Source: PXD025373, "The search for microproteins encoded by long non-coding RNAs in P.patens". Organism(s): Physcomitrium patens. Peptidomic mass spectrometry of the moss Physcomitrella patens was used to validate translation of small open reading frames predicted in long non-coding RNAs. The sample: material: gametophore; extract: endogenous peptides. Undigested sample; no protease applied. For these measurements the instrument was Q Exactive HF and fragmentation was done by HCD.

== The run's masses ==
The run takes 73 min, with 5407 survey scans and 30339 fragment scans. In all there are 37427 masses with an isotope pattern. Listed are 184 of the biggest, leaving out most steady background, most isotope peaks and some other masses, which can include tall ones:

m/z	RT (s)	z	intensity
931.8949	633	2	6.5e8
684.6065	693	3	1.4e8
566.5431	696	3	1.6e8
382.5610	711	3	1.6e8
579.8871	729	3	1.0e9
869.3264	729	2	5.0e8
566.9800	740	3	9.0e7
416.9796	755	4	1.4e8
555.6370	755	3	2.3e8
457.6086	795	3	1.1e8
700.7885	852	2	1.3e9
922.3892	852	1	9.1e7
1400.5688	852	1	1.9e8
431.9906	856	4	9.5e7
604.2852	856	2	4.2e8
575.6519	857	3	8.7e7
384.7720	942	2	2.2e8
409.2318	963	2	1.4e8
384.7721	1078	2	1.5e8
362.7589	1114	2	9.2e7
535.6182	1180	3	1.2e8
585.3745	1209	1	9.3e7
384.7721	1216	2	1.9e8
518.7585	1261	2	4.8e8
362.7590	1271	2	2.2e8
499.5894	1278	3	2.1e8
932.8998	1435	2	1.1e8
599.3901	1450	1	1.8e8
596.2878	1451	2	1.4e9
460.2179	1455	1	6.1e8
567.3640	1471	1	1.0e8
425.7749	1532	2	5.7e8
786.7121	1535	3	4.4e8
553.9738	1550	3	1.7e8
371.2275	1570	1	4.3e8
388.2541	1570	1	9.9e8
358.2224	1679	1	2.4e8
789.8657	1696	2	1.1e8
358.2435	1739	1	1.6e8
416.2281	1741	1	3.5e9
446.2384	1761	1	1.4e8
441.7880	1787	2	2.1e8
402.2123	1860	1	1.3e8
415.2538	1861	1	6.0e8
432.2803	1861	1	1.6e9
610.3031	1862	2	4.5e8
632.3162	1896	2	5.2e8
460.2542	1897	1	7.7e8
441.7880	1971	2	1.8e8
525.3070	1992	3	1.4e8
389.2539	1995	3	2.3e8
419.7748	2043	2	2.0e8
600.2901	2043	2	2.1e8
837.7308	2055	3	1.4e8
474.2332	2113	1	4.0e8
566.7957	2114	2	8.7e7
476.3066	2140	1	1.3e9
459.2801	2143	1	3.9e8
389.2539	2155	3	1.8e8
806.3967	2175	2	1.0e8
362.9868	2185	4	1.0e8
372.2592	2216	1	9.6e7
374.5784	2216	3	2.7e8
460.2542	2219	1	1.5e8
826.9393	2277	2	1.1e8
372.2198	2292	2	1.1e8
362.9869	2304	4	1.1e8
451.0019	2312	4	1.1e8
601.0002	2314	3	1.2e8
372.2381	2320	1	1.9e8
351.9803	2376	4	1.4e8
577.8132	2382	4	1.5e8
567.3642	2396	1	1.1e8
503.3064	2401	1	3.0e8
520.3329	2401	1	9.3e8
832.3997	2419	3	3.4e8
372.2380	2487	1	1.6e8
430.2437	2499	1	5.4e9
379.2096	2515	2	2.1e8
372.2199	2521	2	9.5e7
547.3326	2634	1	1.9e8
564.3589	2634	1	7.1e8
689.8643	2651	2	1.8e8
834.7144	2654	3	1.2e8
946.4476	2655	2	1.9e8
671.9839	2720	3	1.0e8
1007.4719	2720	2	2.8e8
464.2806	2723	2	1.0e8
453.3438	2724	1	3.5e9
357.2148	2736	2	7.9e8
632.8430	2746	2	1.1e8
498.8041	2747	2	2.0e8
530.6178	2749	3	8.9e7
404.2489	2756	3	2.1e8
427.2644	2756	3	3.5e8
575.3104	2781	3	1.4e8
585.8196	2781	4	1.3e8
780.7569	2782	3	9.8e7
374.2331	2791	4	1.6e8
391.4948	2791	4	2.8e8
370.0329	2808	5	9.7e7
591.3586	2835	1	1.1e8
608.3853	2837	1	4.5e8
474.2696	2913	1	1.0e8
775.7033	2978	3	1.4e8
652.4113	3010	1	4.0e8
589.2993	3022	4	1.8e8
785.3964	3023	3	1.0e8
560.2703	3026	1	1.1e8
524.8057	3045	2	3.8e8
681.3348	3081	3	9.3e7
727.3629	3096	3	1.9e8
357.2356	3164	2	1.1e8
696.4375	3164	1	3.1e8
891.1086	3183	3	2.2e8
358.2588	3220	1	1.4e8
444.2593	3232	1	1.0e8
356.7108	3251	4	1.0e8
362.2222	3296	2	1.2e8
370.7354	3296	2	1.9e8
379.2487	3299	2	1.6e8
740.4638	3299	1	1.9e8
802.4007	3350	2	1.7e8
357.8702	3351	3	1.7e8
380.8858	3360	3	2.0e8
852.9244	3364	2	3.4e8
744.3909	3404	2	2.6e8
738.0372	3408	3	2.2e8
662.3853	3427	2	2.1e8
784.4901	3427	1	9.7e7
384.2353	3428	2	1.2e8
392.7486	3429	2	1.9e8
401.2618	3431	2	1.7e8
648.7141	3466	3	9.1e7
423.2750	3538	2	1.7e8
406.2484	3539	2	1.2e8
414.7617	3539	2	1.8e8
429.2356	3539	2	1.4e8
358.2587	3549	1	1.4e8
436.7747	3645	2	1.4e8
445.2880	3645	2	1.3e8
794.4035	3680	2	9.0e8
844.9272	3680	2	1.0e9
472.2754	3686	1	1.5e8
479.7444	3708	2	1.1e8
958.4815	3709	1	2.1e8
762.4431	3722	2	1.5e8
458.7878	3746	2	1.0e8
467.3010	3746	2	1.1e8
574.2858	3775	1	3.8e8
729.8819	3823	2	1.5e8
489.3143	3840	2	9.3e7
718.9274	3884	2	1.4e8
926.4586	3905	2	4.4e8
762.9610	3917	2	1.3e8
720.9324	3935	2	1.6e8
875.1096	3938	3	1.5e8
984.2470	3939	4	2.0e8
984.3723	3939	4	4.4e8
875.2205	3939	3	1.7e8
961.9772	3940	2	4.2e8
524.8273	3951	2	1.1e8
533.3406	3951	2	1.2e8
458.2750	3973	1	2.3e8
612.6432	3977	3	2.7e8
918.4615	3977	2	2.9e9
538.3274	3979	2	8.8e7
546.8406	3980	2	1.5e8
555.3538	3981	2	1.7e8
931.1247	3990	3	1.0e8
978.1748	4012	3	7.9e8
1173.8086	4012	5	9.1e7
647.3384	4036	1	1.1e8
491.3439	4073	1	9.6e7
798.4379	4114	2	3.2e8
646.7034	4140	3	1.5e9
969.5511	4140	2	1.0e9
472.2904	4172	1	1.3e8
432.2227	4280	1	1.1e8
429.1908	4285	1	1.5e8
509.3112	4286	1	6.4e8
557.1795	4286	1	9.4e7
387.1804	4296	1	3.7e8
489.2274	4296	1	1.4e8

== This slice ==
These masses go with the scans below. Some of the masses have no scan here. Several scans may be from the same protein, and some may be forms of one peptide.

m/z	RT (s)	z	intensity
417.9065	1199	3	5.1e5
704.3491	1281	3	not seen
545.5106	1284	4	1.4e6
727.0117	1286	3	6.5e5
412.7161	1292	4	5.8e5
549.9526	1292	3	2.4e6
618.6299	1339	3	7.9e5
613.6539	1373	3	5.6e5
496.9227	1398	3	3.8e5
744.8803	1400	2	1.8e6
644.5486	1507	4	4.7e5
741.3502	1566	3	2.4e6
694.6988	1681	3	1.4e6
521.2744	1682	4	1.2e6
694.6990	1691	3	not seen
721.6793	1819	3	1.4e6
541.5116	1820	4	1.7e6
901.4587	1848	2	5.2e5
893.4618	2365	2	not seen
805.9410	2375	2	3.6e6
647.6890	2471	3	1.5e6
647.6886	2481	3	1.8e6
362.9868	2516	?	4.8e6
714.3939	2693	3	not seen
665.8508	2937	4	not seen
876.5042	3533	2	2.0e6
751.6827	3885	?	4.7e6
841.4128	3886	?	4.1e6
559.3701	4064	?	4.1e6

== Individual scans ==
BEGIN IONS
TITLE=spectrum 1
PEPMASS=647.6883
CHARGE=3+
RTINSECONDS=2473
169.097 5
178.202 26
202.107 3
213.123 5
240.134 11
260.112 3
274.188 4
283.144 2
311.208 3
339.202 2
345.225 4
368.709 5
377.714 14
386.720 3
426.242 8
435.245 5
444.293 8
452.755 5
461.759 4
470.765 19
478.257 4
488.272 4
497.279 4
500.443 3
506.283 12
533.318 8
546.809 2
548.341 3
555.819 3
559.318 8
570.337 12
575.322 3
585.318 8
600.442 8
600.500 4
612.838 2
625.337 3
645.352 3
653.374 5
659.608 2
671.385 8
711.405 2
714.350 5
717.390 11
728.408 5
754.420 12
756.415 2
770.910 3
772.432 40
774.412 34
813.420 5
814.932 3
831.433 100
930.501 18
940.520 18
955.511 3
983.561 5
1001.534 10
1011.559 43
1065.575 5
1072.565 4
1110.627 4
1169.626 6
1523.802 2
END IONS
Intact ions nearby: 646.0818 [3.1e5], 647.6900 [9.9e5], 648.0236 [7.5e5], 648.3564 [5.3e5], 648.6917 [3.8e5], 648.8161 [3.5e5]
Fragment matches: 274.188 = y(2) +RV; 345.225 = y(3) +A; 444.293 = y(4) +V; 559.318 = y(5) +D; 717.390 = y(7) +AS; 774.412 = y(8) +G; 831.433 = y(9) +G; 930.501 = y(10) +V; 1001.534 = y(11) +A; 1072.565 = y(12) +A; 1169.626 = y(13) +P; 585.318 = y(13)++; 570.337 = b(5); 671.385 = b(6) +T; 772.432 = b(7) +T; 386.720 = b(7)++; 435.245 = b(8)++ +P; 940.520 = b(9) +A; 470.765 = b(9)++; 1011.559 = b(10) +A; 506.283 = b(10)++; 1110.627 = b(11) +V; 555.819 = b(11)++; 612.838 = b(13)++ +GG; 813.420 = y(9)-H2O; 653.374 = b(6)-H2O; 754.420 = b(7)-H2O; 377.714 = b(7)-H2O++; 426.242 = b(8)-H2O++; 461.759 = b(9)-H2O++; 497.279 = b(10)-H2O++; 546.809 = b(11)-H2O++; 575.322 = b(12)-H2O++; 983.561 = a(10); 169.097 = internal PA; 240.134 = internal PAA; 339.202 = internal PAAV
Match: RNSLVTTPAAVGGASDVARV
How sure: 99%
From: Molybdopterin synthase catalytic subunit (LOC112290108, A9S6R9)

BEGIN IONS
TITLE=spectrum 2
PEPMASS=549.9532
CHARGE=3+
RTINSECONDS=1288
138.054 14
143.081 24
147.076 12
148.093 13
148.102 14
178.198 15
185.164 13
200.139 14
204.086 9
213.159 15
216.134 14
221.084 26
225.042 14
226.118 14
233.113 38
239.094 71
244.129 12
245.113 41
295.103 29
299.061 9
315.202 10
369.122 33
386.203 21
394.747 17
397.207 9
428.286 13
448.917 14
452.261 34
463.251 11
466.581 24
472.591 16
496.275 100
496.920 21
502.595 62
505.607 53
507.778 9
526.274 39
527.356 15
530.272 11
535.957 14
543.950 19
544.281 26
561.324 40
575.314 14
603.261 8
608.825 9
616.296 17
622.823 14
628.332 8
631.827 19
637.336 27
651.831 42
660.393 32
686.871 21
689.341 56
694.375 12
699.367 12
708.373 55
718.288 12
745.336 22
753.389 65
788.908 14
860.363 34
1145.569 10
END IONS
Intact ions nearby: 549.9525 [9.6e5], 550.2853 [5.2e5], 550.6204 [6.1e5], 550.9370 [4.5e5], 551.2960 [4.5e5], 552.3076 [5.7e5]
Fragment matches: 233.113 = y(2) +VD; 561.324 = y(5) +SKL; 660.393 = y(6) +V; 394.747 = y(7)++ +K; 452.261 = y(8)++ +D; 631.827 = y(11)++ +TEE; 689.341 = y(12)++ +D; 753.389 = y(13)++ +K; 502.595 = y(13)+++; 788.908 = y(14)++ +A; 526.274 = y(14)+++; 143.081 = b(2) +AA; 386.203 = b(4) +KD; 244.129 = b(5)++ +T; 616.296 = b(6) +E; 745.336 = b(7) +E; 860.363 = b(8) +D; 651.831 = b(12)++; 708.373 = b(13)++ +L; 507.778 = y(9)-H2O++; 622.823 = y(11)-H2O++; 699.367 = b(13)-H2O++; 543.950 = p-H2O+++; 544.281 = p-NH3+++; 185.164 = internal LV-CO; 200.139 = internal AK; 213.159 = internal LV; 216.134 = internal SK; 315.202 = internal KVS; 428.286 = internal VSKL
Match: AAKDTEEDKVSKLVD
How sure: 99%
From: Chlorophyll synthase (PHYPA_017328, A0A2K1JLS3)

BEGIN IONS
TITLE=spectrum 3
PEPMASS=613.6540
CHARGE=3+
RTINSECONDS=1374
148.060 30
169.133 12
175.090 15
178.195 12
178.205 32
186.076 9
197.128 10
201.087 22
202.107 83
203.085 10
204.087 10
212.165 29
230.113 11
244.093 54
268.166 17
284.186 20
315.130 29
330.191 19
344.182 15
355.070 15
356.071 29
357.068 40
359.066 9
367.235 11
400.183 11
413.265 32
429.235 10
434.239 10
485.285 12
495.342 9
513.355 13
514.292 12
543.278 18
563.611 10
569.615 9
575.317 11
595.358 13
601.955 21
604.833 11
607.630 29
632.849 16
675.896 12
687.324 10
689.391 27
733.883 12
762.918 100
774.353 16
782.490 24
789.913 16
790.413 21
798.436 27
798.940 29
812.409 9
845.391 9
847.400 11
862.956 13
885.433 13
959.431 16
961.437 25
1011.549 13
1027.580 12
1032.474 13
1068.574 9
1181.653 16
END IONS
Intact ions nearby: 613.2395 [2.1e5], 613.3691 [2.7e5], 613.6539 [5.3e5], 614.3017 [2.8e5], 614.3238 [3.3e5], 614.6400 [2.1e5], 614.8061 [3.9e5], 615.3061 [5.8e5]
Fragment matches: 148.060 = y(1) +E; 543.278 = y(5); 762.918 = y(14)++; 798.436 = y(15)++ +A; 862.956 = y(16)++ +E; 244.093 = b(3) +GGE; 315.130 = b(4) +A; 789.913 = b(16)++; 268.166 = internal APV; 367.235 = internal PVAV; 790.413 = b(16)++ 13C; 798.940 = y(15)++ 13C
Match: GGEAPVAVKEKETPQGIE
How sure: 90%
From: coproporphyrinogen oxidase (LOC112275085, A9RJD1)

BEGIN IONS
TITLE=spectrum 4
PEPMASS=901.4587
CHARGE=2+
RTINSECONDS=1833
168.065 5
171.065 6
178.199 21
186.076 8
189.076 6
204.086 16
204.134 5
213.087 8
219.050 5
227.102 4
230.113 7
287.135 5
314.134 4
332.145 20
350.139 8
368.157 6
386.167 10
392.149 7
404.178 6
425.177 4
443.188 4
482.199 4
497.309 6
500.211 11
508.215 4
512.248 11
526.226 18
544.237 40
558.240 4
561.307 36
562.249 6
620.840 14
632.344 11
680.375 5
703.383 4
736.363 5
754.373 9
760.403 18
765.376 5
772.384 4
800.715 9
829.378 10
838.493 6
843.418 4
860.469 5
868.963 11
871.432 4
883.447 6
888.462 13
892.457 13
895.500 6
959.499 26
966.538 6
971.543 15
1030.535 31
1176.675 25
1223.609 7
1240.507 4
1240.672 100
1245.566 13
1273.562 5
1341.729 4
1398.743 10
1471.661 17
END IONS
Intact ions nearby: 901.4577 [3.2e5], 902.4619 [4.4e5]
Fragment matches: 204.134 = y(2) +GK; 561.307 = y(5) +PM(+15.99)L; 632.344 = y(6) +A; 703.383 = y(7) +A; 760.403 = y(8) +G; 888.462 = y(9) +Q; 959.499 = y(10) +A; 1030.535 = y(11) +A; 1240.672 = y(13) +PI; 620.840 = y(13)++; 1341.729 = y(14) +T; 1398.743 = y(15) +G; 404.178 = b(5); 562.249 = b(7) +GT; 772.384 = b(9) +PI; 843.418 = b(10) +A; 497.309 = y(5)-CH4SO; 871.432 = y(9)-NH3; 895.500 = y(10)-CH4SO; 966.538 = y(11)-CH4SO; 1176.675 = y(13)-CH4SO; 386.167 = b(5)-H2O; 443.188 = b(6)-H2O; 544.237 = b(7)-H2O; 754.373 = b(9)-H2O; 1223.609 = b(15)-H2O; 892.457 = p-H2O++
Match: GTSGTGTPIAAQGAAPM(+15.99)LGK
How sure: 99%
From: Serine/threonine protein phosphatase 2A regulatory subunit (LOC112294602, A0A2K1J428)

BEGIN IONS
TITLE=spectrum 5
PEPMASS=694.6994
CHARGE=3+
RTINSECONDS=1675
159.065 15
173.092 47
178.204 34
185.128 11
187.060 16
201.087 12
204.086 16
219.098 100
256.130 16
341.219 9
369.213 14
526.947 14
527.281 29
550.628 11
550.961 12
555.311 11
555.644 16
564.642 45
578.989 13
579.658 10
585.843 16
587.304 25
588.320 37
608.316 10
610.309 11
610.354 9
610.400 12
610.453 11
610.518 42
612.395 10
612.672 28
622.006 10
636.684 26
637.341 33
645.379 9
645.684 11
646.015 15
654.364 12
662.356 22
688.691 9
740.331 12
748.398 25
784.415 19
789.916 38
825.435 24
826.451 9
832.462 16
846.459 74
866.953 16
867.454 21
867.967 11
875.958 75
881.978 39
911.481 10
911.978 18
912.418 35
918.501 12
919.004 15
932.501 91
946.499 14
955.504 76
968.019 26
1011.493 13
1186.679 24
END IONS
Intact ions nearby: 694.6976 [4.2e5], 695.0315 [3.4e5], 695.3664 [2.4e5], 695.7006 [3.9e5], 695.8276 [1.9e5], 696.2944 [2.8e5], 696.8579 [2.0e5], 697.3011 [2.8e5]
Fragment matches: 219.098 = y(2) +AE; 587.304 = y(6); 585.843 = y(11)++; 955.504 = y(17)++; 637.341 = y(17)+++; 173.092 = b(2) +AT; 912.418 = b(8); 1011.493 = b(9) +V; 748.398 = b(13)++; 875.958 = b(16)++ +PSA; 932.501 = b(17)++ +I; 968.019 = b(18)++ +A; 201.087 = y(2)-H2O; 946.499 = y(17)-H2O++; 866.953 = b(16)-H2O++; 867.454 = b(16)-NH3++; 688.691 = p-H2O+++; 256.130 = internal PSA; 369.213 = internal IPSA; 740.331 = internal PQNRED
Match: ATPQNREDVKDKIPSAIAE
How sure: 90%
From: CP12 domain-containing protein (LOC112290823, A0A2K1JN15)

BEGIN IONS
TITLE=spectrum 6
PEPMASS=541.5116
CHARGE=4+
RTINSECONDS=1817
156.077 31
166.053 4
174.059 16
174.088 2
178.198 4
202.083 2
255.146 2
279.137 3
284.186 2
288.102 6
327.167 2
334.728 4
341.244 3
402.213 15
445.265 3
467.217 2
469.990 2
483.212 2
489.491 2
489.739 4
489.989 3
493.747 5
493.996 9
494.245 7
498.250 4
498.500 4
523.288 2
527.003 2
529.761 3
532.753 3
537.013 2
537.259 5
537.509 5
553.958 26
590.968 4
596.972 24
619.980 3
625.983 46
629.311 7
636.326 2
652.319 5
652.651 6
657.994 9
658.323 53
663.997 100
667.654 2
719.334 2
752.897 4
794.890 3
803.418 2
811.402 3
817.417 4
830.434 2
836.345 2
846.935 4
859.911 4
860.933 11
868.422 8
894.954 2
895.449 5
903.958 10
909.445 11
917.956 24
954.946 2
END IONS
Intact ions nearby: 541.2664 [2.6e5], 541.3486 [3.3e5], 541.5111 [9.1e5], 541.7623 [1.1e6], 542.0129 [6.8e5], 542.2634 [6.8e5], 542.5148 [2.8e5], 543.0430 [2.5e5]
Fragment matches: 156.077 = y(1) +H; 255.146 = y(2) +V; 402.213 = y(3) +F; 719.334 = y(6) +TSE; 830.434 = y(14)++; 553.958 = y(14)+++; 894.954 = y(15)++ +E; 596.972 = y(15)+++; 625.983 = y(16)+++ +S; 663.997 = y(17)+++ +N; 498.250 = y(17)++++; 174.059 = b(1) +(+42.01)-M; 288.102 = b(2) +N; 954.946 = b(16)++; 537.013 = p-H2O++++; 537.259 = p-NH3++++; 174.088 = internal NS-CO; 202.083 = internal NS; 498.500 = y(17)++++ 13C; 537.509 = p-NH3++++ 13C
Match: (+42.01)-MNSEGLQKRSRDTSEFVH
How sure: 90%
From: Mitochondrial tryptophan rich sensory protein 1 (TspO1, A5X6F4)

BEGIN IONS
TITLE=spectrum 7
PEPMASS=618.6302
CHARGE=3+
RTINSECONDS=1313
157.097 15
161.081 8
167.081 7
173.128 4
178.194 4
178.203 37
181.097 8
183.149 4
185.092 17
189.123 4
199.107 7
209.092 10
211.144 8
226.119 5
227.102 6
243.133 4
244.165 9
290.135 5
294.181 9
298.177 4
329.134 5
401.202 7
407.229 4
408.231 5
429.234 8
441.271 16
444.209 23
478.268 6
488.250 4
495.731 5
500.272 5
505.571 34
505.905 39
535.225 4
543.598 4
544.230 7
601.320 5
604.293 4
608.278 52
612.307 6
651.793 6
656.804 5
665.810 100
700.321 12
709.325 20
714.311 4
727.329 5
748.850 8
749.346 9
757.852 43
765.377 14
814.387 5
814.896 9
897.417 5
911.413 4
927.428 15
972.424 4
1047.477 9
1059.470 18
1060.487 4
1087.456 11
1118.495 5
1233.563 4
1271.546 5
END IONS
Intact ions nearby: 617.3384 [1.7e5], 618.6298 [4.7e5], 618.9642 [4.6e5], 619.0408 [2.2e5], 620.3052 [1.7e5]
Fragment matches: 244.165 = y(2) +KP; 604.293 = y(6); 1233.563 = y(12); 665.810 = y(13)++ +P; 709.325 = y(14)++ +S; 757.852 = y(15)++ +P; 505.571 = y(15)+++; 814.387 = y(16)++ +L; 227.102 = b(2) +EP; 1118.495 = y(11)-H2O; 608.278 = y(12)-H2O++; 656.804 = y(13)-H2O++; 700.321 = y(14)-H2O++; 748.850 = y(15)-H2O++; 209.092 = b(2)-H2O; 199.107 = a(2); 157.097 = internal PS-CO; 167.081 = internal PS-H2O; 183.149 = internal PL-CO; 185.092 = internal PS; 211.144 = internal PL; 298.177 = internal LPS; 505.905 = y(15)+++ 13C; 749.346 = y(15)-H2O++ 13C; 814.896 = y(16)++ 13C
Match: EPLPSPPSSKDDSASDKP
How sure: 90%
From: choline-phosphate cytidylyltransferase (LOC112292517, A0A2K1JC87)

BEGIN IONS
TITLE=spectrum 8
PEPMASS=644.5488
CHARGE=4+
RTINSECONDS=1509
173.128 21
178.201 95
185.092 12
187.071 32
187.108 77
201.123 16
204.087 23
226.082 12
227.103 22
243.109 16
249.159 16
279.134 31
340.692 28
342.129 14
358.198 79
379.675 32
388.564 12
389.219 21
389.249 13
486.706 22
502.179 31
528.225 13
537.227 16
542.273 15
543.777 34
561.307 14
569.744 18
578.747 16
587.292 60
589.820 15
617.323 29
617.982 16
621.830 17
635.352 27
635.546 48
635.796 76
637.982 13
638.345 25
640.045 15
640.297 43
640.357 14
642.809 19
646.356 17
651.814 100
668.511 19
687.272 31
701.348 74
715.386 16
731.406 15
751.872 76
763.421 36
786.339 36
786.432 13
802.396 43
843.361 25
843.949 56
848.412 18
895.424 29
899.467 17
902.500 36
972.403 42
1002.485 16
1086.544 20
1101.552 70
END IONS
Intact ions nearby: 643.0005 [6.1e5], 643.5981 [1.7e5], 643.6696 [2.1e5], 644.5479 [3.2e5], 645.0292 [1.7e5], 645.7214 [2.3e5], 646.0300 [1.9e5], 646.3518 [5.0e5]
Fragment matches: 731.406 = y(6); 1086.544 = y(9) +PEE; 543.777 = y(9)++; 587.292 = y(10)++ +S; 651.814 = y(11)++ +E; 701.348 = y(12)++ +V; 751.872 = y(13)++ +T; 802.396 = y(14)++ +T; 895.424 = y(16)++ +GE; 1002.485 = y(18)++ +DV; 687.272 = b(6); 786.339 = b(7) +V; 843.361 = b(8) +G; 972.403 = b(9) +E; 486.706 = b(9)++; 537.227 = b(10)++ +T; 642.809 = y(11)-H2O++; 528.225 = b(10)-H2O++; 578.747 = b(11)-H2O++; 640.045 = p-H2O++++; 640.297 = p-NH3++++
Match: DGENRDVGETTVESPEEEKRELG
How sure: 99%
From: choline-phosphate cytidylyltransferase (LOC112292517, A0A2K1JC87)

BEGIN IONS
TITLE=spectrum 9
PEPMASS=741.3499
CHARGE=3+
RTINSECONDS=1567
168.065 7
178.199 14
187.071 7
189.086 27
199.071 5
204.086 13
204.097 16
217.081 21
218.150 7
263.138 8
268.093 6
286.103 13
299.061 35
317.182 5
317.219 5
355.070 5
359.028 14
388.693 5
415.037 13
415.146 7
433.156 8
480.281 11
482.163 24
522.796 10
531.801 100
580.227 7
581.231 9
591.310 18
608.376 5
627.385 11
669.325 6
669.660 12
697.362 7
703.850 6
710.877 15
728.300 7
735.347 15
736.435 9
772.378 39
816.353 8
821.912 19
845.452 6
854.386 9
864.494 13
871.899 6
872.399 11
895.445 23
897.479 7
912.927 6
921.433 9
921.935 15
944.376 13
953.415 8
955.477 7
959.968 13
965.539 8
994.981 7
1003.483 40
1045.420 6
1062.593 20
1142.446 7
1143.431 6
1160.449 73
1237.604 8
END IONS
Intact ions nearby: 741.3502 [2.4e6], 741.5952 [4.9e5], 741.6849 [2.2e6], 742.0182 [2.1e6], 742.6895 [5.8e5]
Fragment matches: 218.150 = y(2) +AK; 317.219 = y(3) +V; 480.281 = y(4) +Y; 608.376 = y(5) +K; 736.435 = y(6) +Q; 864.494 = y(7) +Q; 965.539 = y(8) +T; 1062.593 = y(9) +P; 531.801 = y(9)++; 703.850 = y(12)++ +DND; 772.378 = y(13)++ +H; 821.912 = y(14)++ +V; 895.445 = y(15)++ +F; 959.968 = y(16)++ +E; 1003.483 = y(17)++ +S; 669.325 = y(17)+++; 217.081 = b(2) +DT; 433.156 = b(4) +SE; 580.227 = b(5) +F; 816.353 = b(7) +VH; 1045.420 = b(9) +DN; 1160.449 = b(10) +D; 953.415 = b(16)++; 522.796 = y(9)-H2O++; 199.071 = b(2)-H2O; 286.103 = b(3)-H2O; 415.146 = b(4)-H2O; 1142.446 = b(10)-H2O; 1143.431 = b(10)-NH3; 189.086 = a(2); 735.347 = p-H2O+++; 263.138 = internal YV; 482.163 = internal HDND; 669.660 = y(17)+++ 13C
Match: DTSEFVHDNDPTQQKYVAK
How sure: 99%
From: Mitochondrial tryptophan rich sensory protein 1 (TspO1, A5X6F4)

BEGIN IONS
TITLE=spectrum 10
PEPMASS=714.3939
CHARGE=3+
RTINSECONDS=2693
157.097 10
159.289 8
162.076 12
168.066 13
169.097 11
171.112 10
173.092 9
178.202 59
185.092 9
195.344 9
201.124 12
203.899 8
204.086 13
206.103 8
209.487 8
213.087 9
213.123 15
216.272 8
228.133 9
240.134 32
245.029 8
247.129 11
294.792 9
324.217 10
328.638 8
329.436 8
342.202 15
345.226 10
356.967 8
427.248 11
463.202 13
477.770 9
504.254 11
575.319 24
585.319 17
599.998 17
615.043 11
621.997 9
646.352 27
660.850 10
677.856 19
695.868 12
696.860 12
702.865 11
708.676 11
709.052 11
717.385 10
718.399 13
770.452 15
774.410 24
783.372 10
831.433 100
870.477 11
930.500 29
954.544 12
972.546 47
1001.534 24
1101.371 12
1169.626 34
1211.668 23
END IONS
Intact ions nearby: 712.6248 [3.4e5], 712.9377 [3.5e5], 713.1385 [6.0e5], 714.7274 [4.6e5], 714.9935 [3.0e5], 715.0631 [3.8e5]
Compared with scan 1, the neutral mass is about 200.12 Da heavier. Shared peaks include scan 1's y(3), y(7), y(8), y(9), y(10), y(11), y(13) and y(13)++. Shifted by that mass: that scan's b(5) to 770.452 (b(7) here), b(7) to 972.546 (b(9) here), b(10) to 1211.668 (b(12) here).
Fragment matches: 345.226 = y(3) +ARV; 646.352 = y(6) +SDV; 717.385 = y(7) +A; 774.410 = y(8) +G; 831.433 = y(9) +G; 930.500 = y(10) +V; 1001.534 = y(11) +A; 1169.626 = y(13) +PA; 585.319 = y(13)++; 201.124 = b(2) +LS; 770.452 = b(7); 972.546 = b(9) +TT; 1211.668 = b(12) +PAA; 677.856 = y(15)-NH3++; 427.248 = b(8)-H2O++; 954.544 = b(9)-H2O; 477.770 = b(9)-H2O++; 157.097 = internal VG; 169.097 = internal PA; 171.112 = internal AV; 228.133 = internal AVG; 240.134 = internal PAA
Match: LSRNSLVTTPAAVGGASDVARV
How sure: 90%
From: Molybdopterin synthase catalytic subunit (LOC112290108, A9S6R9)

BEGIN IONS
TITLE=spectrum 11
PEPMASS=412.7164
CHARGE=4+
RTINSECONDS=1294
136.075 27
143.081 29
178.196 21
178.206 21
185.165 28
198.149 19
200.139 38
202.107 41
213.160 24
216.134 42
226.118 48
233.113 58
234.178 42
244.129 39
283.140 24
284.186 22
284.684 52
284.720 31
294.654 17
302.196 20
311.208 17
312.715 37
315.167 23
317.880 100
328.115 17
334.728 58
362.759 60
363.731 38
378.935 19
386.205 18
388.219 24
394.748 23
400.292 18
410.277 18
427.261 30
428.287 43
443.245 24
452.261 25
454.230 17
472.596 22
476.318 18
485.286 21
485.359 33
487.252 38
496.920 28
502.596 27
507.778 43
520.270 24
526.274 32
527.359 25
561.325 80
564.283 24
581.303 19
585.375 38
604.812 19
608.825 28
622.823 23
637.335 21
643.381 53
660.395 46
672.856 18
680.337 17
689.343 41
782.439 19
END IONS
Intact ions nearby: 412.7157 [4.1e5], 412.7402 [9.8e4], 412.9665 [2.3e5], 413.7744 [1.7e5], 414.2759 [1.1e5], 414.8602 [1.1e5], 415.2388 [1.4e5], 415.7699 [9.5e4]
The same neutral mass as scan 2, at another charge and at about the same time. The peaks in common include scan 2's y(2), y(5), y(6), y(7)++, y(8)++, y(12)++, y(13)+++ and y(14)+++.
Fragment matches: 233.113 = y(2) +VD; 561.325 = y(5) +SKL; 660.395 = y(6) +V; 394.748 = y(7)++ +K; 452.261 = y(8)++ +D; 581.303 = y(10)++ +EE; 689.343 = y(12)++ +DT; 502.596 = y(13)+++ +K; 526.274 = y(14)+++ +A; 143.081 = b(2) +AA; 386.205 = b(4) +KD; 487.252 = b(5) +T; 244.129 = b(5)++; 507.778 = y(9)-H2O++; 622.823 = y(11)-H2O++; 680.337 = y(12)-H2O++; 315.167 = internal AKD; 428.287 = internal VSKL
Match: AAKDTEEDKVSKLVD
How sure: 99%
From: Chlorophyll synthase (PHYPA_017328, A0A2K1JLS3)

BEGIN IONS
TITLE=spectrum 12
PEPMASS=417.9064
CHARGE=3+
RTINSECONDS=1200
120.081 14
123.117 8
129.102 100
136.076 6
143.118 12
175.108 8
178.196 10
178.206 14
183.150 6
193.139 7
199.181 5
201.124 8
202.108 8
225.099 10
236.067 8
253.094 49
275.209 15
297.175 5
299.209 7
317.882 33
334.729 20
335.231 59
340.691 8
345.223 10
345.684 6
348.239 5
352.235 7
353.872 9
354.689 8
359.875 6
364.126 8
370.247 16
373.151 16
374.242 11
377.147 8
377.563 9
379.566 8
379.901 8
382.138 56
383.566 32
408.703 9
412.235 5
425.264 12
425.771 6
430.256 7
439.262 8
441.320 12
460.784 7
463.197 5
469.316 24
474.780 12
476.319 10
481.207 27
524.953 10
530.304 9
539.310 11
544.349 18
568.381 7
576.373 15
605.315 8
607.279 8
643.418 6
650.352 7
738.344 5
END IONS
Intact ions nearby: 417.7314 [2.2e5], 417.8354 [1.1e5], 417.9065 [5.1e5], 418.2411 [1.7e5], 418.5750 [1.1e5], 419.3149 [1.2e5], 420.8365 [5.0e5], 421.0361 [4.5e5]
Fragment matches: 175.108 = y(2) +VG; 374.242 = y(4) +KA; 544.349 = y(6) +GI; 643.418 = y(7) +V; 379.566 = y(11)+++; 253.094 = b(2) +DH; 382.138 = b(3) +E; 481.207 = b(4) +V; 354.689 = b(6)++ +KV; 539.310 = b(10)++; 364.126 = b(3)-H2O; 463.197 = b(4)-H2O; 345.684 = b(6)-H2O++; 530.304 = b(10)-H2O++; 225.099 = a(2); 412.235 = p-NH3+++; 299.209 = internal GIK; 370.247 = internal GIKA; 379.901 = y(11)+++ 13C
Match: DHEVKVGIKAVG
How sure: 98%
From: Enoyl reductase (ER) domain-containing protein (LOC112291657, A9RYI0)

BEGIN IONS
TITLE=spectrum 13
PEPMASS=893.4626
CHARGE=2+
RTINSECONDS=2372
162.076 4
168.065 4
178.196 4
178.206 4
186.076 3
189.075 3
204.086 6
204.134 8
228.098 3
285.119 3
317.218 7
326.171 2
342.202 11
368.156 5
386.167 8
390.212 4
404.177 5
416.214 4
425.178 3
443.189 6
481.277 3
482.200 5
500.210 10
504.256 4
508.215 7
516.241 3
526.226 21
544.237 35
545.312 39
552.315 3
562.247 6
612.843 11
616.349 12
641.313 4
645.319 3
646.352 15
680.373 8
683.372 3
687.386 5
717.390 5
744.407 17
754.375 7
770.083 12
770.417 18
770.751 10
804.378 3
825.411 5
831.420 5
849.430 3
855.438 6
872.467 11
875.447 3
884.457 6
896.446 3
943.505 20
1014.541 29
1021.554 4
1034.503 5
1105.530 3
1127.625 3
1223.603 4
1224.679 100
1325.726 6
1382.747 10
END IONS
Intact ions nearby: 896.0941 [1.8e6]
Compared with scan 4, this peptide measures about 15.99 Da lighter. The peaks in common include that scan's b(5), b(7) and y(2). Moved by the same mass: that scan's y(5) to 545.312, y(6) to 616.349, y(7) to 687.386, y(8) to 744.407, y(9) to 872.467.
Fragment matches: 204.134 = y(2) +GK; 317.218 = y(3) +L; 545.312 = y(5) +PM; 616.349 = y(6) +A; 687.386 = y(7) +A; 744.407 = y(8) +G; 872.467 = y(9) +Q; 943.505 = y(10) +A; 1014.541 = y(11) +A; 1127.625 = y(12) +I; 1224.679 = y(13) +P; 612.843 = y(13)++; 1325.726 = y(14) +T; 1382.747 = y(15) +G; 404.177 = b(5); 562.247 = b(7) +GT; 855.438 = y(9)-NH3; 228.098 = b(3)-H2O; 285.119 = b(4)-H2O; 386.167 = b(5)-H2O; 443.189 = b(6)-H2O; 544.237 = b(7)-H2O; 754.375 = b(9)-H2O; 825.411 = b(10)-H2O; 896.446 = b(11)-H2O; 1223.603 = b(15)-H2O; 884.457 = p-H2O++; 481.277 = internal PIAAQ
Match: GTSGTGTPIAAQGAAPMLGK
How sure: 99%
From: Serine/threonine protein phosphatase 2A regulatory subunit (LOC112294602, A0A2K1J428)

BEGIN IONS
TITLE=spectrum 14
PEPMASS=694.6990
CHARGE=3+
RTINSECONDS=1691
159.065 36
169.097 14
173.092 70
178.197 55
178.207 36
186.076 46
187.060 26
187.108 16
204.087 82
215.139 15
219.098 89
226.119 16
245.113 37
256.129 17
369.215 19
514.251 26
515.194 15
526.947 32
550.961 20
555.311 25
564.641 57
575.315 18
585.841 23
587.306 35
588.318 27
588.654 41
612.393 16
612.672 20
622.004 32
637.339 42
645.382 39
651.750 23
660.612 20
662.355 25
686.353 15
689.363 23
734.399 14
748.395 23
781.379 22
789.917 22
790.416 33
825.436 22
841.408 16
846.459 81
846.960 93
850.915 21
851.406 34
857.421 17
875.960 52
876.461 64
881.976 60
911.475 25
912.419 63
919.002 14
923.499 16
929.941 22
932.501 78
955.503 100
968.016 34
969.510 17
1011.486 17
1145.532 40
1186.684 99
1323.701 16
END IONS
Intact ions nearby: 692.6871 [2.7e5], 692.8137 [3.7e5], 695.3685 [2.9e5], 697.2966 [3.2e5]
The same precursor as scan 5 and at about the same time. Shared peaks include scan 5's b(16)++, b(17)++, b(18)++, y(2), y(6), y(11)++, y(17)++ and y(17)+++.
Fragment matches: 219.098 = y(2) +AE; 587.306 = y(6); 585.841 = y(11)++; 955.503 = y(17)++; 637.339 = y(17)+++; 173.092 = b(2) +AT; 912.419 = b(8); 1011.486 = b(9) +V; 748.395 = b(13)++; 875.960 = b(16)++ +PSA; 932.501 = b(17)++ +I; 968.016 = b(18)++ +A; 923.499 = b(17)-H2O++; 256.129 = internal PSA; 369.215 = internal IPSA; 876.461 = b(16)++ 13C
Match: ATPQNREDVKDKIPSAIAE
How sure: 90%
From: CP12 domain-containing protein (LOC112290823, A0A2K1JN15)

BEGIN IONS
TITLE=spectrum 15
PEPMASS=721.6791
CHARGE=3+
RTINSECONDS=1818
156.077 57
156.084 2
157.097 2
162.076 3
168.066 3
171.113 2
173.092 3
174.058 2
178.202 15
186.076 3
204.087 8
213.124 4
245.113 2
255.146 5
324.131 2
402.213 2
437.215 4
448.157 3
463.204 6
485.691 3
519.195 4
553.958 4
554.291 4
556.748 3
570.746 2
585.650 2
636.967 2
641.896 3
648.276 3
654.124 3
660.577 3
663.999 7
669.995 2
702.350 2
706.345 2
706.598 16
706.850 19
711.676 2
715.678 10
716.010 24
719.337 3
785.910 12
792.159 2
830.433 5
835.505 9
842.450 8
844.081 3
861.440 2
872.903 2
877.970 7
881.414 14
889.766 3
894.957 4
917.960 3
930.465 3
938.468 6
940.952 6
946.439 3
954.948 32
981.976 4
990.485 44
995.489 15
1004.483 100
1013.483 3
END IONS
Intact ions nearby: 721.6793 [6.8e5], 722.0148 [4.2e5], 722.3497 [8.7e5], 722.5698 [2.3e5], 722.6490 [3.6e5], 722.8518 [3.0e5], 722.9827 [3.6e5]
The same neutral mass as scan 6, at another charge and at about the same time. Recurring here: that scan's b(16)++, y(1), y(2), y(3), y(6), y(14)++, y(15)++ and y(17)+++.
Fragment matches: 156.077 = y(1) +H; 255.146 = y(2) +V; 402.213 = y(3) +F; 719.337 = y(6) +TSE; 830.433 = y(14)++; 894.957 = y(15)++ +E; 938.468 = y(16)++ +S; 995.489 = y(17)++ +N; 663.999 = y(17)+++; 174.058 = b(1) +(+42.01)-M; 881.414 = b(15)++; 954.948 = b(16)++ +F; 1004.483 = b(17)++ +V; 872.903 = b(15)-NH3++; 946.439 = b(16)-NH3++; 715.678 = p-H2O+++; 716.010 = p-NH3+++; 171.113 = internal GL
Match: (+42.01)-MNSEGLQKRSRDTSEFVH
How sure: 90%
From: Mitochondrial tryptophan rich sensory protein 1 (TspO1, A5X6F4)

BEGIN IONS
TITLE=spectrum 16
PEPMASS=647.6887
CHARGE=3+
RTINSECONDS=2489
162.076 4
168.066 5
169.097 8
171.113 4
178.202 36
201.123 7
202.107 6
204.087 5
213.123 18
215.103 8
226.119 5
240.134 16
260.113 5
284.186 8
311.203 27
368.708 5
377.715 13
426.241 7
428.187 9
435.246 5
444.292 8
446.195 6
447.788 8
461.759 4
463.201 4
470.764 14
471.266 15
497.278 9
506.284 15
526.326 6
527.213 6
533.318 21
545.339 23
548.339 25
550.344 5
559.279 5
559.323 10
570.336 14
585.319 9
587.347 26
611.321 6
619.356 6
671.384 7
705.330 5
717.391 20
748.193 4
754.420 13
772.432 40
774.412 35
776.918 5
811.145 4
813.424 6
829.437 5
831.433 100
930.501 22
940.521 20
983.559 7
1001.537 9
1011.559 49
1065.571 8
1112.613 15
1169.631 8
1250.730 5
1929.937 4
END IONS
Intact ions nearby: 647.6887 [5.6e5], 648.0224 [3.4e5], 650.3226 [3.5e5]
Same precursor as scan 1 and at about the same time. The peaks in common include scan 1's y(5), y(7), y(8), y(9), y(10), y(11), y(13) and y(13)++.
Fragment matches: 444.292 = y(4); 559.323 = y(5) +D; 717.391 = y(7) +AS; 774.412 = y(8) +G; 831.433 = y(9) +G; 930.501 = y(10) +V; 1001.537 = y(11) +A; 1169.631 = y(13) +PA; 585.319 = y(13)++; 471.266 = b(4); 570.336 = b(5) +V; 671.384 = b(6) +T; 772.432 = b(7) +T; 435.246 = b(8)++ +P; 940.521 = b(9) +A; 470.764 = b(9)++; 1011.559 = b(10) +A; 506.284 = b(10)++; 813.424 = y(9)-H2O; 754.420 = b(7)-H2O; 377.715 = b(7)-H2O++; 426.241 = b(8)-H2O++; 461.759 = b(9)-H2O++; 497.278 = b(10)-H2O++; 983.559 = a(10); 169.097 = internal PA; 171.113 = internal AV; 201.123 = internal SL; 215.103 = internal DV; 240.134 = internal PAA
Match: RNSLVTTPAAVGGASDVARV
How sure: 99%
From: Molybdopterin synthase catalytic subunit (LOC112290108, A9S6R9)

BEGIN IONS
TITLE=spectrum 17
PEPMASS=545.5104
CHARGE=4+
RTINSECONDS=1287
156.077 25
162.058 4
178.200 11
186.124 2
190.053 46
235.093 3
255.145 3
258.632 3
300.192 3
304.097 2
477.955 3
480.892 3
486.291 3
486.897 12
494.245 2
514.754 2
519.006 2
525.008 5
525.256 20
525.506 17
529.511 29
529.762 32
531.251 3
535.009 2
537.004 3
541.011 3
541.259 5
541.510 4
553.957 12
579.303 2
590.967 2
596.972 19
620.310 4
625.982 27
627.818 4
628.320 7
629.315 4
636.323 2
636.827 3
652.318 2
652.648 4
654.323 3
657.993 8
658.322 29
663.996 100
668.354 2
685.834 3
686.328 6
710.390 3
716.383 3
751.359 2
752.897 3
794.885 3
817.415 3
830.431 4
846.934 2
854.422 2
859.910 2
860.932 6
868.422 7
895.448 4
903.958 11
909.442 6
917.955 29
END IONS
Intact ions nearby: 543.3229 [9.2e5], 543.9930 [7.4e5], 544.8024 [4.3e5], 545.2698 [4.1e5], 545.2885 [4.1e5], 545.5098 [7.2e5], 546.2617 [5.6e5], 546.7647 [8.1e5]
Against scan 6, this peptide measures about 16.00 Da heavier. The peaks in common include scan 6's y(1), y(2), y(14)++, y(14)+++, y(15)+++, y(16)+++ and y(17)+++. Moved by the same mass: that scan's b(1) to 190.053, b(2) to 304.097.
Fragment matches: 156.077 = y(1) +H; 255.145 = y(2) +V; 531.251 = y(4) +EF; 830.431 = y(14)++; 553.957 = y(14)+++; 596.972 = y(15)+++ +E; 625.982 = y(16)+++ +S; 663.996 = y(17)+++ +N; 190.053 = b(1) +(+42.01)-M(+15.99); 304.097 = b(2) +N; 162.058 = a(1); 529.511 = p-CH4SO++++; 541.011 = p-H2O++++; 541.259 = p-NH3++++; 529.762 = p-CH4SO++++ 13C; 541.510 = p-NH3++++ 13C
Match: (+42.01)-M(+15.99)NSEGLQKRSRDTSEFVH
How sure: 90%
From: Mitochondrial tryptophan rich sensory protein 1 (TspO1, A5X6F4)

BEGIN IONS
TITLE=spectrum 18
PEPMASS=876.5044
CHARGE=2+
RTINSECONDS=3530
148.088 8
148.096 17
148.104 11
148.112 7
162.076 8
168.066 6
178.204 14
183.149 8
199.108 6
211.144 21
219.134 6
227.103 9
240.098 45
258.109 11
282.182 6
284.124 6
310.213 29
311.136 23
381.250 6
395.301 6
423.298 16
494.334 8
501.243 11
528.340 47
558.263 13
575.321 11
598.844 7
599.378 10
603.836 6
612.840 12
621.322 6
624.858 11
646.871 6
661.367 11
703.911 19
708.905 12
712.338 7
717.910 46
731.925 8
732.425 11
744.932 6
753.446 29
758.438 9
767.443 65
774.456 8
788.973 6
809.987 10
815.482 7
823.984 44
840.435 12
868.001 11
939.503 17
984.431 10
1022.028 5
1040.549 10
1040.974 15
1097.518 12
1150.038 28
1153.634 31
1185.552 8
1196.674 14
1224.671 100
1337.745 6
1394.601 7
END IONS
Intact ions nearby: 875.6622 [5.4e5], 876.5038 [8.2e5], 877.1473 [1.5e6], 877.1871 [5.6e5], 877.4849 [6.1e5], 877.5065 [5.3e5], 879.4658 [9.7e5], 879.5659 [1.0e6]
Fragment matches: 219.134 = y(2) +LS; 528.340 = y(5) +PLV; 599.378 = y(6) +A; 501.243 = b(5); 558.263 = b(6) +G; 712.338 = b(8) +PG; 840.435 = b(9) +K; 939.503 = b(10) +V; 1040.549 = b(11) +T; 1153.634 = b(12) +L; 1224.671 = b(13) +A; 612.840 = b(13)++; 661.367 = b(14)++ +P; 717.910 = b(15)++ +L; 767.443 = b(16)++ +V; 823.984 = b(17)++ +L; 603.836 = b(13)-H2O++; 708.905 = b(15)-H2O++; 758.438 = b(16)-H2O++; 1196.674 = a(13); 868.001 = p-NH3++; 183.149 = internal PL-CO; 211.144 = internal PL; 282.182 = internal LAP; 310.213 = internal PLV; 381.250 = internal APLV; 423.298 = internal PLVL
Match: (+42.01)-AGRSSGPGKVTLAPLVLS
How sure: 99%
From: Transmembrane protein 135 N-terminal domain-containing protein (LOC112278827, A0A2K1L3B7)

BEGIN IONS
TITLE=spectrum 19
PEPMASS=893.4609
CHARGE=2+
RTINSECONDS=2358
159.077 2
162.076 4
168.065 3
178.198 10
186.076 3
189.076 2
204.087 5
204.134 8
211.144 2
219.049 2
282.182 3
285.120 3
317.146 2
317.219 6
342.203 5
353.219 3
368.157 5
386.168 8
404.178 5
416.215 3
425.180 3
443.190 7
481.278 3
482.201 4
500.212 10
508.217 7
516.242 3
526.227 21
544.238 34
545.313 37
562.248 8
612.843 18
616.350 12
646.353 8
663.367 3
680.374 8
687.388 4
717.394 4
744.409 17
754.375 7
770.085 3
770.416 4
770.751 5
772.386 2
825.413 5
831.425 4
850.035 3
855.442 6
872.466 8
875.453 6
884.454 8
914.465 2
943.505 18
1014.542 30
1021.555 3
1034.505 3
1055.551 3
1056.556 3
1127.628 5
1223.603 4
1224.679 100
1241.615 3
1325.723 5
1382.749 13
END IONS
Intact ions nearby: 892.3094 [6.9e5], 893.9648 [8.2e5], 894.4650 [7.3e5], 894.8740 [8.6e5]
The same precursor as scan 13 and at about the same time. Shared peaks include that scan's y(9), y(10), y(11), y(12), y(13), y(13)++, y(14) and y(15).
Fragment matches: 204.134 = y(2) +GK; 317.219 = y(3) +L; 545.313 = y(5) +PM; 616.350 = y(6) +A; 687.388 = y(7) +A; 744.409 = y(8) +G; 872.466 = y(9) +Q; 943.505 = y(10) +A; 1014.542 = y(11) +A; 1127.628 = y(12) +I; 1224.679 = y(13) +P; 612.843 = y(13)++; 1325.723 = y(14) +T; 663.367 = y(14)++; 1382.749 = y(15) +G; 159.077 = b(2) +GT; 404.178 = b(5) +SGT; 562.248 = b(7) +GT; 772.386 = b(9) +PI; 914.465 = b(11) +AA; 1241.615 = b(15); 855.442 = y(9)-NH3; 285.120 = b(4)-H2O; 386.168 = b(5)-H2O; 443.190 = b(6)-H2O; 544.238 = b(7)-H2O; 754.375 = b(9)-H2O; 825.413 = b(10)-H2O; 1223.603 = b(15)-H2O; 884.454 = p-H2O++; 211.144 = internal PI; 282.182 = internal PIA; 317.146 = internal GTGT; 353.219 = internal PIAA; 481.278 = internal PIAAQ
Match: GTSGTGTPIAAQGAAPMLGK
How sure: 99%
From: Serine/threonine protein phosphatase 2A regulatory subunit (LOC112294602, A0A2K1J428)

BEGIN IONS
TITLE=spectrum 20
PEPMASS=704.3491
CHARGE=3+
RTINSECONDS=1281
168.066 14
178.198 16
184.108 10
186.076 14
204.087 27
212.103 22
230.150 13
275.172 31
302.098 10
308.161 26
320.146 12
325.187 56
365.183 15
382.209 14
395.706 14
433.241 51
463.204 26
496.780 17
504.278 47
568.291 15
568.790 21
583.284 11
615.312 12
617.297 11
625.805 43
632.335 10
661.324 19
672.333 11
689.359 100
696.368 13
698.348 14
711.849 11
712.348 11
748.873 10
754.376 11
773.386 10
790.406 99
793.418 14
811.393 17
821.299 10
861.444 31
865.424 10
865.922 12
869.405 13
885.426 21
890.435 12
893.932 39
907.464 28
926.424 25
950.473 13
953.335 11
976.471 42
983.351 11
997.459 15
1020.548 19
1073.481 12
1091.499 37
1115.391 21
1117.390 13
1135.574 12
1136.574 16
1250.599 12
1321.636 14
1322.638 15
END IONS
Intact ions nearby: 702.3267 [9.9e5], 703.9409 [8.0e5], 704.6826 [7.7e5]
Fragment matches: 275.172 = y(2) +KQ; 433.241 = y(4) +GT; 504.278 = y(5) +A; 632.335 = y(6) +Q; 689.359 = y(7) +G; 790.406 = y(8) +T; 395.706 = y(8)++; 861.444 = y(9) +A; 976.471 = y(10) +D; 1091.499 = y(11) +D; 865.424 = y(18)++; 893.932 = y(19)++ +G; 950.473 = y(20)++ +I; 212.103 = b(2) +NP; 325.187 = b(3) +I; 382.209 = b(4) +G; 793.418 = b(8); 907.464 = b(10) +GG; 1020.548 = b(11) +L; 1135.574 = b(12) +D; 568.291 = b(12)++; 1250.599 = b(13) +D; 625.805 = b(13)++; 1321.636 = b(14) +A; 661.324 = b(14)++; 711.849 = b(15)++ +T; 615.312 = y(6)-NH3; 672.333 = y(7)-NH3; 773.386 = y(8)-NH3; 1073.481 = y(11)-H2O; 885.426 = y(19)-NH3++; 308.161 = b(3)-NH3; 365.183 = b(4)-NH3; 890.435 = b(10)-NH3; 617.297 = b(13)-NH3++; 184.108 = a(2); 698.348 = p-H2O+++; 230.150 = internal TK; 302.098 = internal DDA; 712.348 = b(15)++ 13C; 865.922 = y(18)++ 13C; 1136.574 = b(12) 13C; 1322.638 = b(14) 13C
Match: NPIGPKGEGGLDDATGQAGTKQ
How sure: 99%
From: ABM domain-containing protein (LOC112293525, A9T051)

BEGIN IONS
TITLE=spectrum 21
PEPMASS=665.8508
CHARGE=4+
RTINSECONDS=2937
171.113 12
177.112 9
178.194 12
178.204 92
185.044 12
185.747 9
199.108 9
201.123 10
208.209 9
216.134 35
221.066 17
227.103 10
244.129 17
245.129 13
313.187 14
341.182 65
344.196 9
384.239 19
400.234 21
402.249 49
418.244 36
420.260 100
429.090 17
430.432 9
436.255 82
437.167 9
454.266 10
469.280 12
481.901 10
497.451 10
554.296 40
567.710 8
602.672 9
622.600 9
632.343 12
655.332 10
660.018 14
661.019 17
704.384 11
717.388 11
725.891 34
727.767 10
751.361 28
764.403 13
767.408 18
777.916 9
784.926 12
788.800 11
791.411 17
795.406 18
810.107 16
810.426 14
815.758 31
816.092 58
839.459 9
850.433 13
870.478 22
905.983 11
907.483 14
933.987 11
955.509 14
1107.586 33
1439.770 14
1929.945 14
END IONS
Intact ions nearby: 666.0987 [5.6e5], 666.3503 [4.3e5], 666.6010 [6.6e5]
Fragment matches: 244.129 = y(2) +PQ; 341.182 = y(3) +P; 469.280 = y(4) +K; 632.343 = y(5) +Y; 795.406 = y(6) +Y; 1107.586 = y(9) +PSK; 554.296 = y(9)++; 725.891 = y(12)++ +PFV; 791.411 = y(13)++ +M; 905.983 = y(15)++ +TK; 955.509 = y(16)++ +V; 815.758 = y(21)+++; 216.134 = b(2) +SK; 751.361 = b(7); 850.433 = b(8) +V; 227.103 = y(2)-NH3; 199.108 = b(2)-NH3; 313.187 = internal PSK; 344.196 = internal PFV; 437.167 = internal SYDA; 767.408 = internal PSKYYK; 816.092 = y(21)+++ 13C
Match: SKSYDAVVTKMPFVPSKYYKPPQ
How sure: 99%
From: Aminomethyltransferase (LOC112289169, A0A2K1JQF2)

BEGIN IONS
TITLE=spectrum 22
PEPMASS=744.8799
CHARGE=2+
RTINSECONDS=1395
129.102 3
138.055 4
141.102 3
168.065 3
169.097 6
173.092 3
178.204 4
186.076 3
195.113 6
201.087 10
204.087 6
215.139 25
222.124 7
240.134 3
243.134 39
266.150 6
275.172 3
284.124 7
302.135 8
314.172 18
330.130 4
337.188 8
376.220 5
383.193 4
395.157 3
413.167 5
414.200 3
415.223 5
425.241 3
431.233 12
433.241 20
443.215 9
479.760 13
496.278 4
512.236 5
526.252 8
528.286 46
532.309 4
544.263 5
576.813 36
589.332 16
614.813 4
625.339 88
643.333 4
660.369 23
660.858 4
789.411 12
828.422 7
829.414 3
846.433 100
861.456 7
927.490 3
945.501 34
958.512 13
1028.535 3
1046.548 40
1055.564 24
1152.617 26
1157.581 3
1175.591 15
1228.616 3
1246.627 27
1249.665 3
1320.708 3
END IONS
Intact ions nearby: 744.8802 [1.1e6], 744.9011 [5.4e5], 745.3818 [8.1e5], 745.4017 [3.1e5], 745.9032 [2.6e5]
Fragment matches: 275.172 = y(2) +QK; 376.220 = y(3) +T; 433.241 = y(4) +G; 532.309 = y(5) +V; 589.332 = y(6) +G; 660.369 = y(7) +A; 789.411 = y(8) +E; 846.433 = y(9) +G; 945.501 = y(10) +V; 1046.548 = y(11) +T; 1175.591 = y(12) +E; 1246.627 = y(13) +A; 243.134 = b(2) +LE; 314.172 = b(3) +A; 443.215 = b(4) +E; 544.263 = b(5) +T; 643.333 = b(6) +V; 129.102 = y(1)-H2O; 828.422 = y(9)-H2O; 829.414 = y(9)-NH3; 927.490 = y(10)-H2O; 1028.535 = y(11)-H2O; 1157.581 = y(12)-H2O; 1228.616 = y(13)-H2O; 614.813 = y(13)-H2O++; 526.252 = b(5)-H2O; 215.139 = a(2); 173.092 = internal EA-CO; 201.087 = internal EA; 284.124 = internal AET-H2O; 302.135 = internal AET; 330.130 = internal EAE
Match: LEAETVGEAGVGTQK
How sure: 99%
From: Uncharacterized protein (PHYPA_012233, A0A2K1K1W3)
Probable second peptide in the scan: APAPPPPPPPPSGGRP/2 at m/z 744.90, with 169.097 = b(2); 240.134 = b(3); 337.188 = b(4); 861.456 = y(9); 958.512 = y(10); 1055.564 = y(11); 1152.617 = y(12); 1249.665 = y(13); 1320.708 = y(14)

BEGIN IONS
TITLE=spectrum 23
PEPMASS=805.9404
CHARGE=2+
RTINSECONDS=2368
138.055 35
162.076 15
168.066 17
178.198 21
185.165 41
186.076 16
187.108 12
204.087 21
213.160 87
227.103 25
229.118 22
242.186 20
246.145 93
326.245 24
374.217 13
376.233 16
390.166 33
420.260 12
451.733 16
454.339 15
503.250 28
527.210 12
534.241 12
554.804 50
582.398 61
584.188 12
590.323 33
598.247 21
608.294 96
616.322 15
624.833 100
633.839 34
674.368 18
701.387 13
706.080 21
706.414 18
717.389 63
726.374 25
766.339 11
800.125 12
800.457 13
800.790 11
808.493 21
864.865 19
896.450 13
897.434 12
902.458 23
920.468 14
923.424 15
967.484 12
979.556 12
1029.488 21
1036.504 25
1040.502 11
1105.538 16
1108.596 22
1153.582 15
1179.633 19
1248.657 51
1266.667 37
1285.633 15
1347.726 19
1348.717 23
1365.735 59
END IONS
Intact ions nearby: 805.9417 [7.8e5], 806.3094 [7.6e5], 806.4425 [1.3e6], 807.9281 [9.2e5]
Fragment matches: 246.145 = y(2) +LN; 1029.488 = y(10); 1285.633 = y(12) +KQ; 213.160 = b(2) +VL; 326.245 = b(3) +L; 454.339 = b(4) +K; 582.398 = b(5) +Q; 808.493 = b(7) +PE; 979.556 = b(9) +GN; 1108.596 = b(10) +E; 554.804 = b(10)++; 1179.633 = b(11) +A; 590.323 = b(11)++; 1266.667 = b(12) +S; 633.839 = b(12)++; 1365.735 = b(13) +V; 229.118 = y(2)-NH3; 1248.657 = b(12)-H2O; 624.833 = b(12)-H2O++; 1347.726 = b(13)-H2O; 1348.717 = b(13)-NH3; 674.368 = b(13)-H2O++; 185.165 = a(2); 187.108 = internal SV; 227.103 = internal PE; 242.186 = internal LK; 527.210 = internal PEGNE; 598.247 = internal PEGNEA
Match: VLLKQPEGNEASVLN
How sure: 99%
From: Enoyl reductase (ER) domain-containing protein (LOC112291657, A9RYI0)

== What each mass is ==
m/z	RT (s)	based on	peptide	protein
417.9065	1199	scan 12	DHEVKVGIKAVG	Enoyl reductase (ER) domain-containing protein (A9RYI0)
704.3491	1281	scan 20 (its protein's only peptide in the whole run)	NPIGPKGEGGLDDATGQAGTKQ	ABM domain-containing protein (A9T051) (rests on one peptide)
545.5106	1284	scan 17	(+42.01)-M(+15.99)NSEGLQKRSRDTSEFVH	TspO1
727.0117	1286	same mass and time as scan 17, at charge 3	(+42.01)-M(+15.99)NSEGLQKRSRDTSEFVH	TspO1
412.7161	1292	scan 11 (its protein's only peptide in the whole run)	AAKDTEEDKVSKLVD	Chlorophyll synthase (A0A2K1JLS3) (rests on one peptide)
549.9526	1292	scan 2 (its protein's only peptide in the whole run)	AAKDTEEDKVSKLVD	Chlorophyll synthase (A0A2K1JLS3) (rests on one peptide)
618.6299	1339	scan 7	EPLPSPPSSKDDSASDKP	choline-phosphate cytidylyltransferase (A0A2K1JC87)
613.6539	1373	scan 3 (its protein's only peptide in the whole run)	GGEAPVAVKEKETPQGIE	coproporphyrinogen oxidase (A9RJD1) (rests on one peptide)
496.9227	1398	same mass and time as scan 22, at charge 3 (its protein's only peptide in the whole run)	LEAETVGEAGVGTQK	Uncharacterized protein (A0A2K1K1W3) (rests on one peptide)
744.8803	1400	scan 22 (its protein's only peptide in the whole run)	LEAETVGEAGVGTQK	Uncharacterized protein (A0A2K1K1W3) (rests on one peptide)
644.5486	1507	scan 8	DGENRDVGETTVESPEEEKRELG	choline-phosphate cytidylyltransferase (A0A2K1JC87)
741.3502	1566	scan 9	DTSEFVHDNDPTQQKYVAK	TspO1
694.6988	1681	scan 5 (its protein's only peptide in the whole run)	ATPQNREDVKDKIPSAIAE	CP12 domain-containing protein (A0A2K1JN15) (rests on one peptide)
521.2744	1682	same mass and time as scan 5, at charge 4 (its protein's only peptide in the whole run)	ATPQNREDVKDKIPSAIAE	CP12 domain-containing protein (A0A2K1JN15) (rests on one peptide)
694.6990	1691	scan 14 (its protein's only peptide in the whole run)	ATPQNREDVKDKIPSAIAE	CP12 domain-containing protein (A0A2K1JN15) (rests on one peptide)
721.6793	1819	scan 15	(+42.01)-MNSEGLQKRSRDTSEFVH	TspO1
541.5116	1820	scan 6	(+42.01)-MNSEGLQKRSRDTSEFVH	TspO1
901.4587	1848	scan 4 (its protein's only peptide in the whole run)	GTSGTGTPIAAQGAAPM(+15.99)LGK	Serine/threonine protein phosphatase 2A regulatory subunit (A0A2K1J428) (rests on one peptide)
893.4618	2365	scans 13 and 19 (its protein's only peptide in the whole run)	GTSGTGTPIAAQGAAPMLGK	Serine/threonine protein phosphatase 2A regulatory subunit (A0A2K1J428) (rests on one peptide)
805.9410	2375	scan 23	VLLKQPEGNEASVLN	Enoyl reductase (ER) domain-containing protein (A9RYI0)
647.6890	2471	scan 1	RNSLVTTPAAVGGASDVARV	Molybdopterin synthase catalytic subunit (A9S6R9)
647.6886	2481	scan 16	RNSLVTTPAAVGGASDVARV	Molybdopterin synthase catalytic subunit (A9S6R9)
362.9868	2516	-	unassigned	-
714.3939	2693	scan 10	LSRNSLVTTPAAVGGASDVARV	Molybdopterin synthase catalytic subunit (A9S6R9)
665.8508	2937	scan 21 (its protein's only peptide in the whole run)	SKSYDAVVTKMPFVPSKYYKPPQ	Aminomethyltransferase (A0A2K1JQF2) (rests on one peptide)
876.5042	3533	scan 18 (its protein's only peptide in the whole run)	(+42.01)-AGRSSGPGKVTLAPLVLS	Transmembrane protein 135 N-terminal domain-containing protein (A0A2K1L3B7) (rests on one peptide)
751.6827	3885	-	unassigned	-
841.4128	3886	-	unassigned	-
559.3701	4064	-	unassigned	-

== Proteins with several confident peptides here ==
- Scans 1, 10 and 16: 2 peptides of Molybdopterin synthase catalytic subunit (LOC112290108, A9S6R9). These scans cover residues 145-166 of its 166 residues.
- Scans 6, 9, 15 and 17: 2 peptides of Mitochondrial tryptophan rich sensory protein 1 (TspO1, A5X6F4). These scans cover residues 1-30 of its 198 residues.
- Scans 7 and 8: 2 peptides of choline-phosphate cytidylyltransferase (LOC112292517, A0A2K1JC87). These scans cover residues 20-42 and 105-122 of its 401 residues.
- Scans 12 and 23: 2 peptides of Enoyl reductase (ER) domain-containing protein (LOC112291657, A9RYI0). These scans cover residues 2-16 and 46-57 of its 369 residues.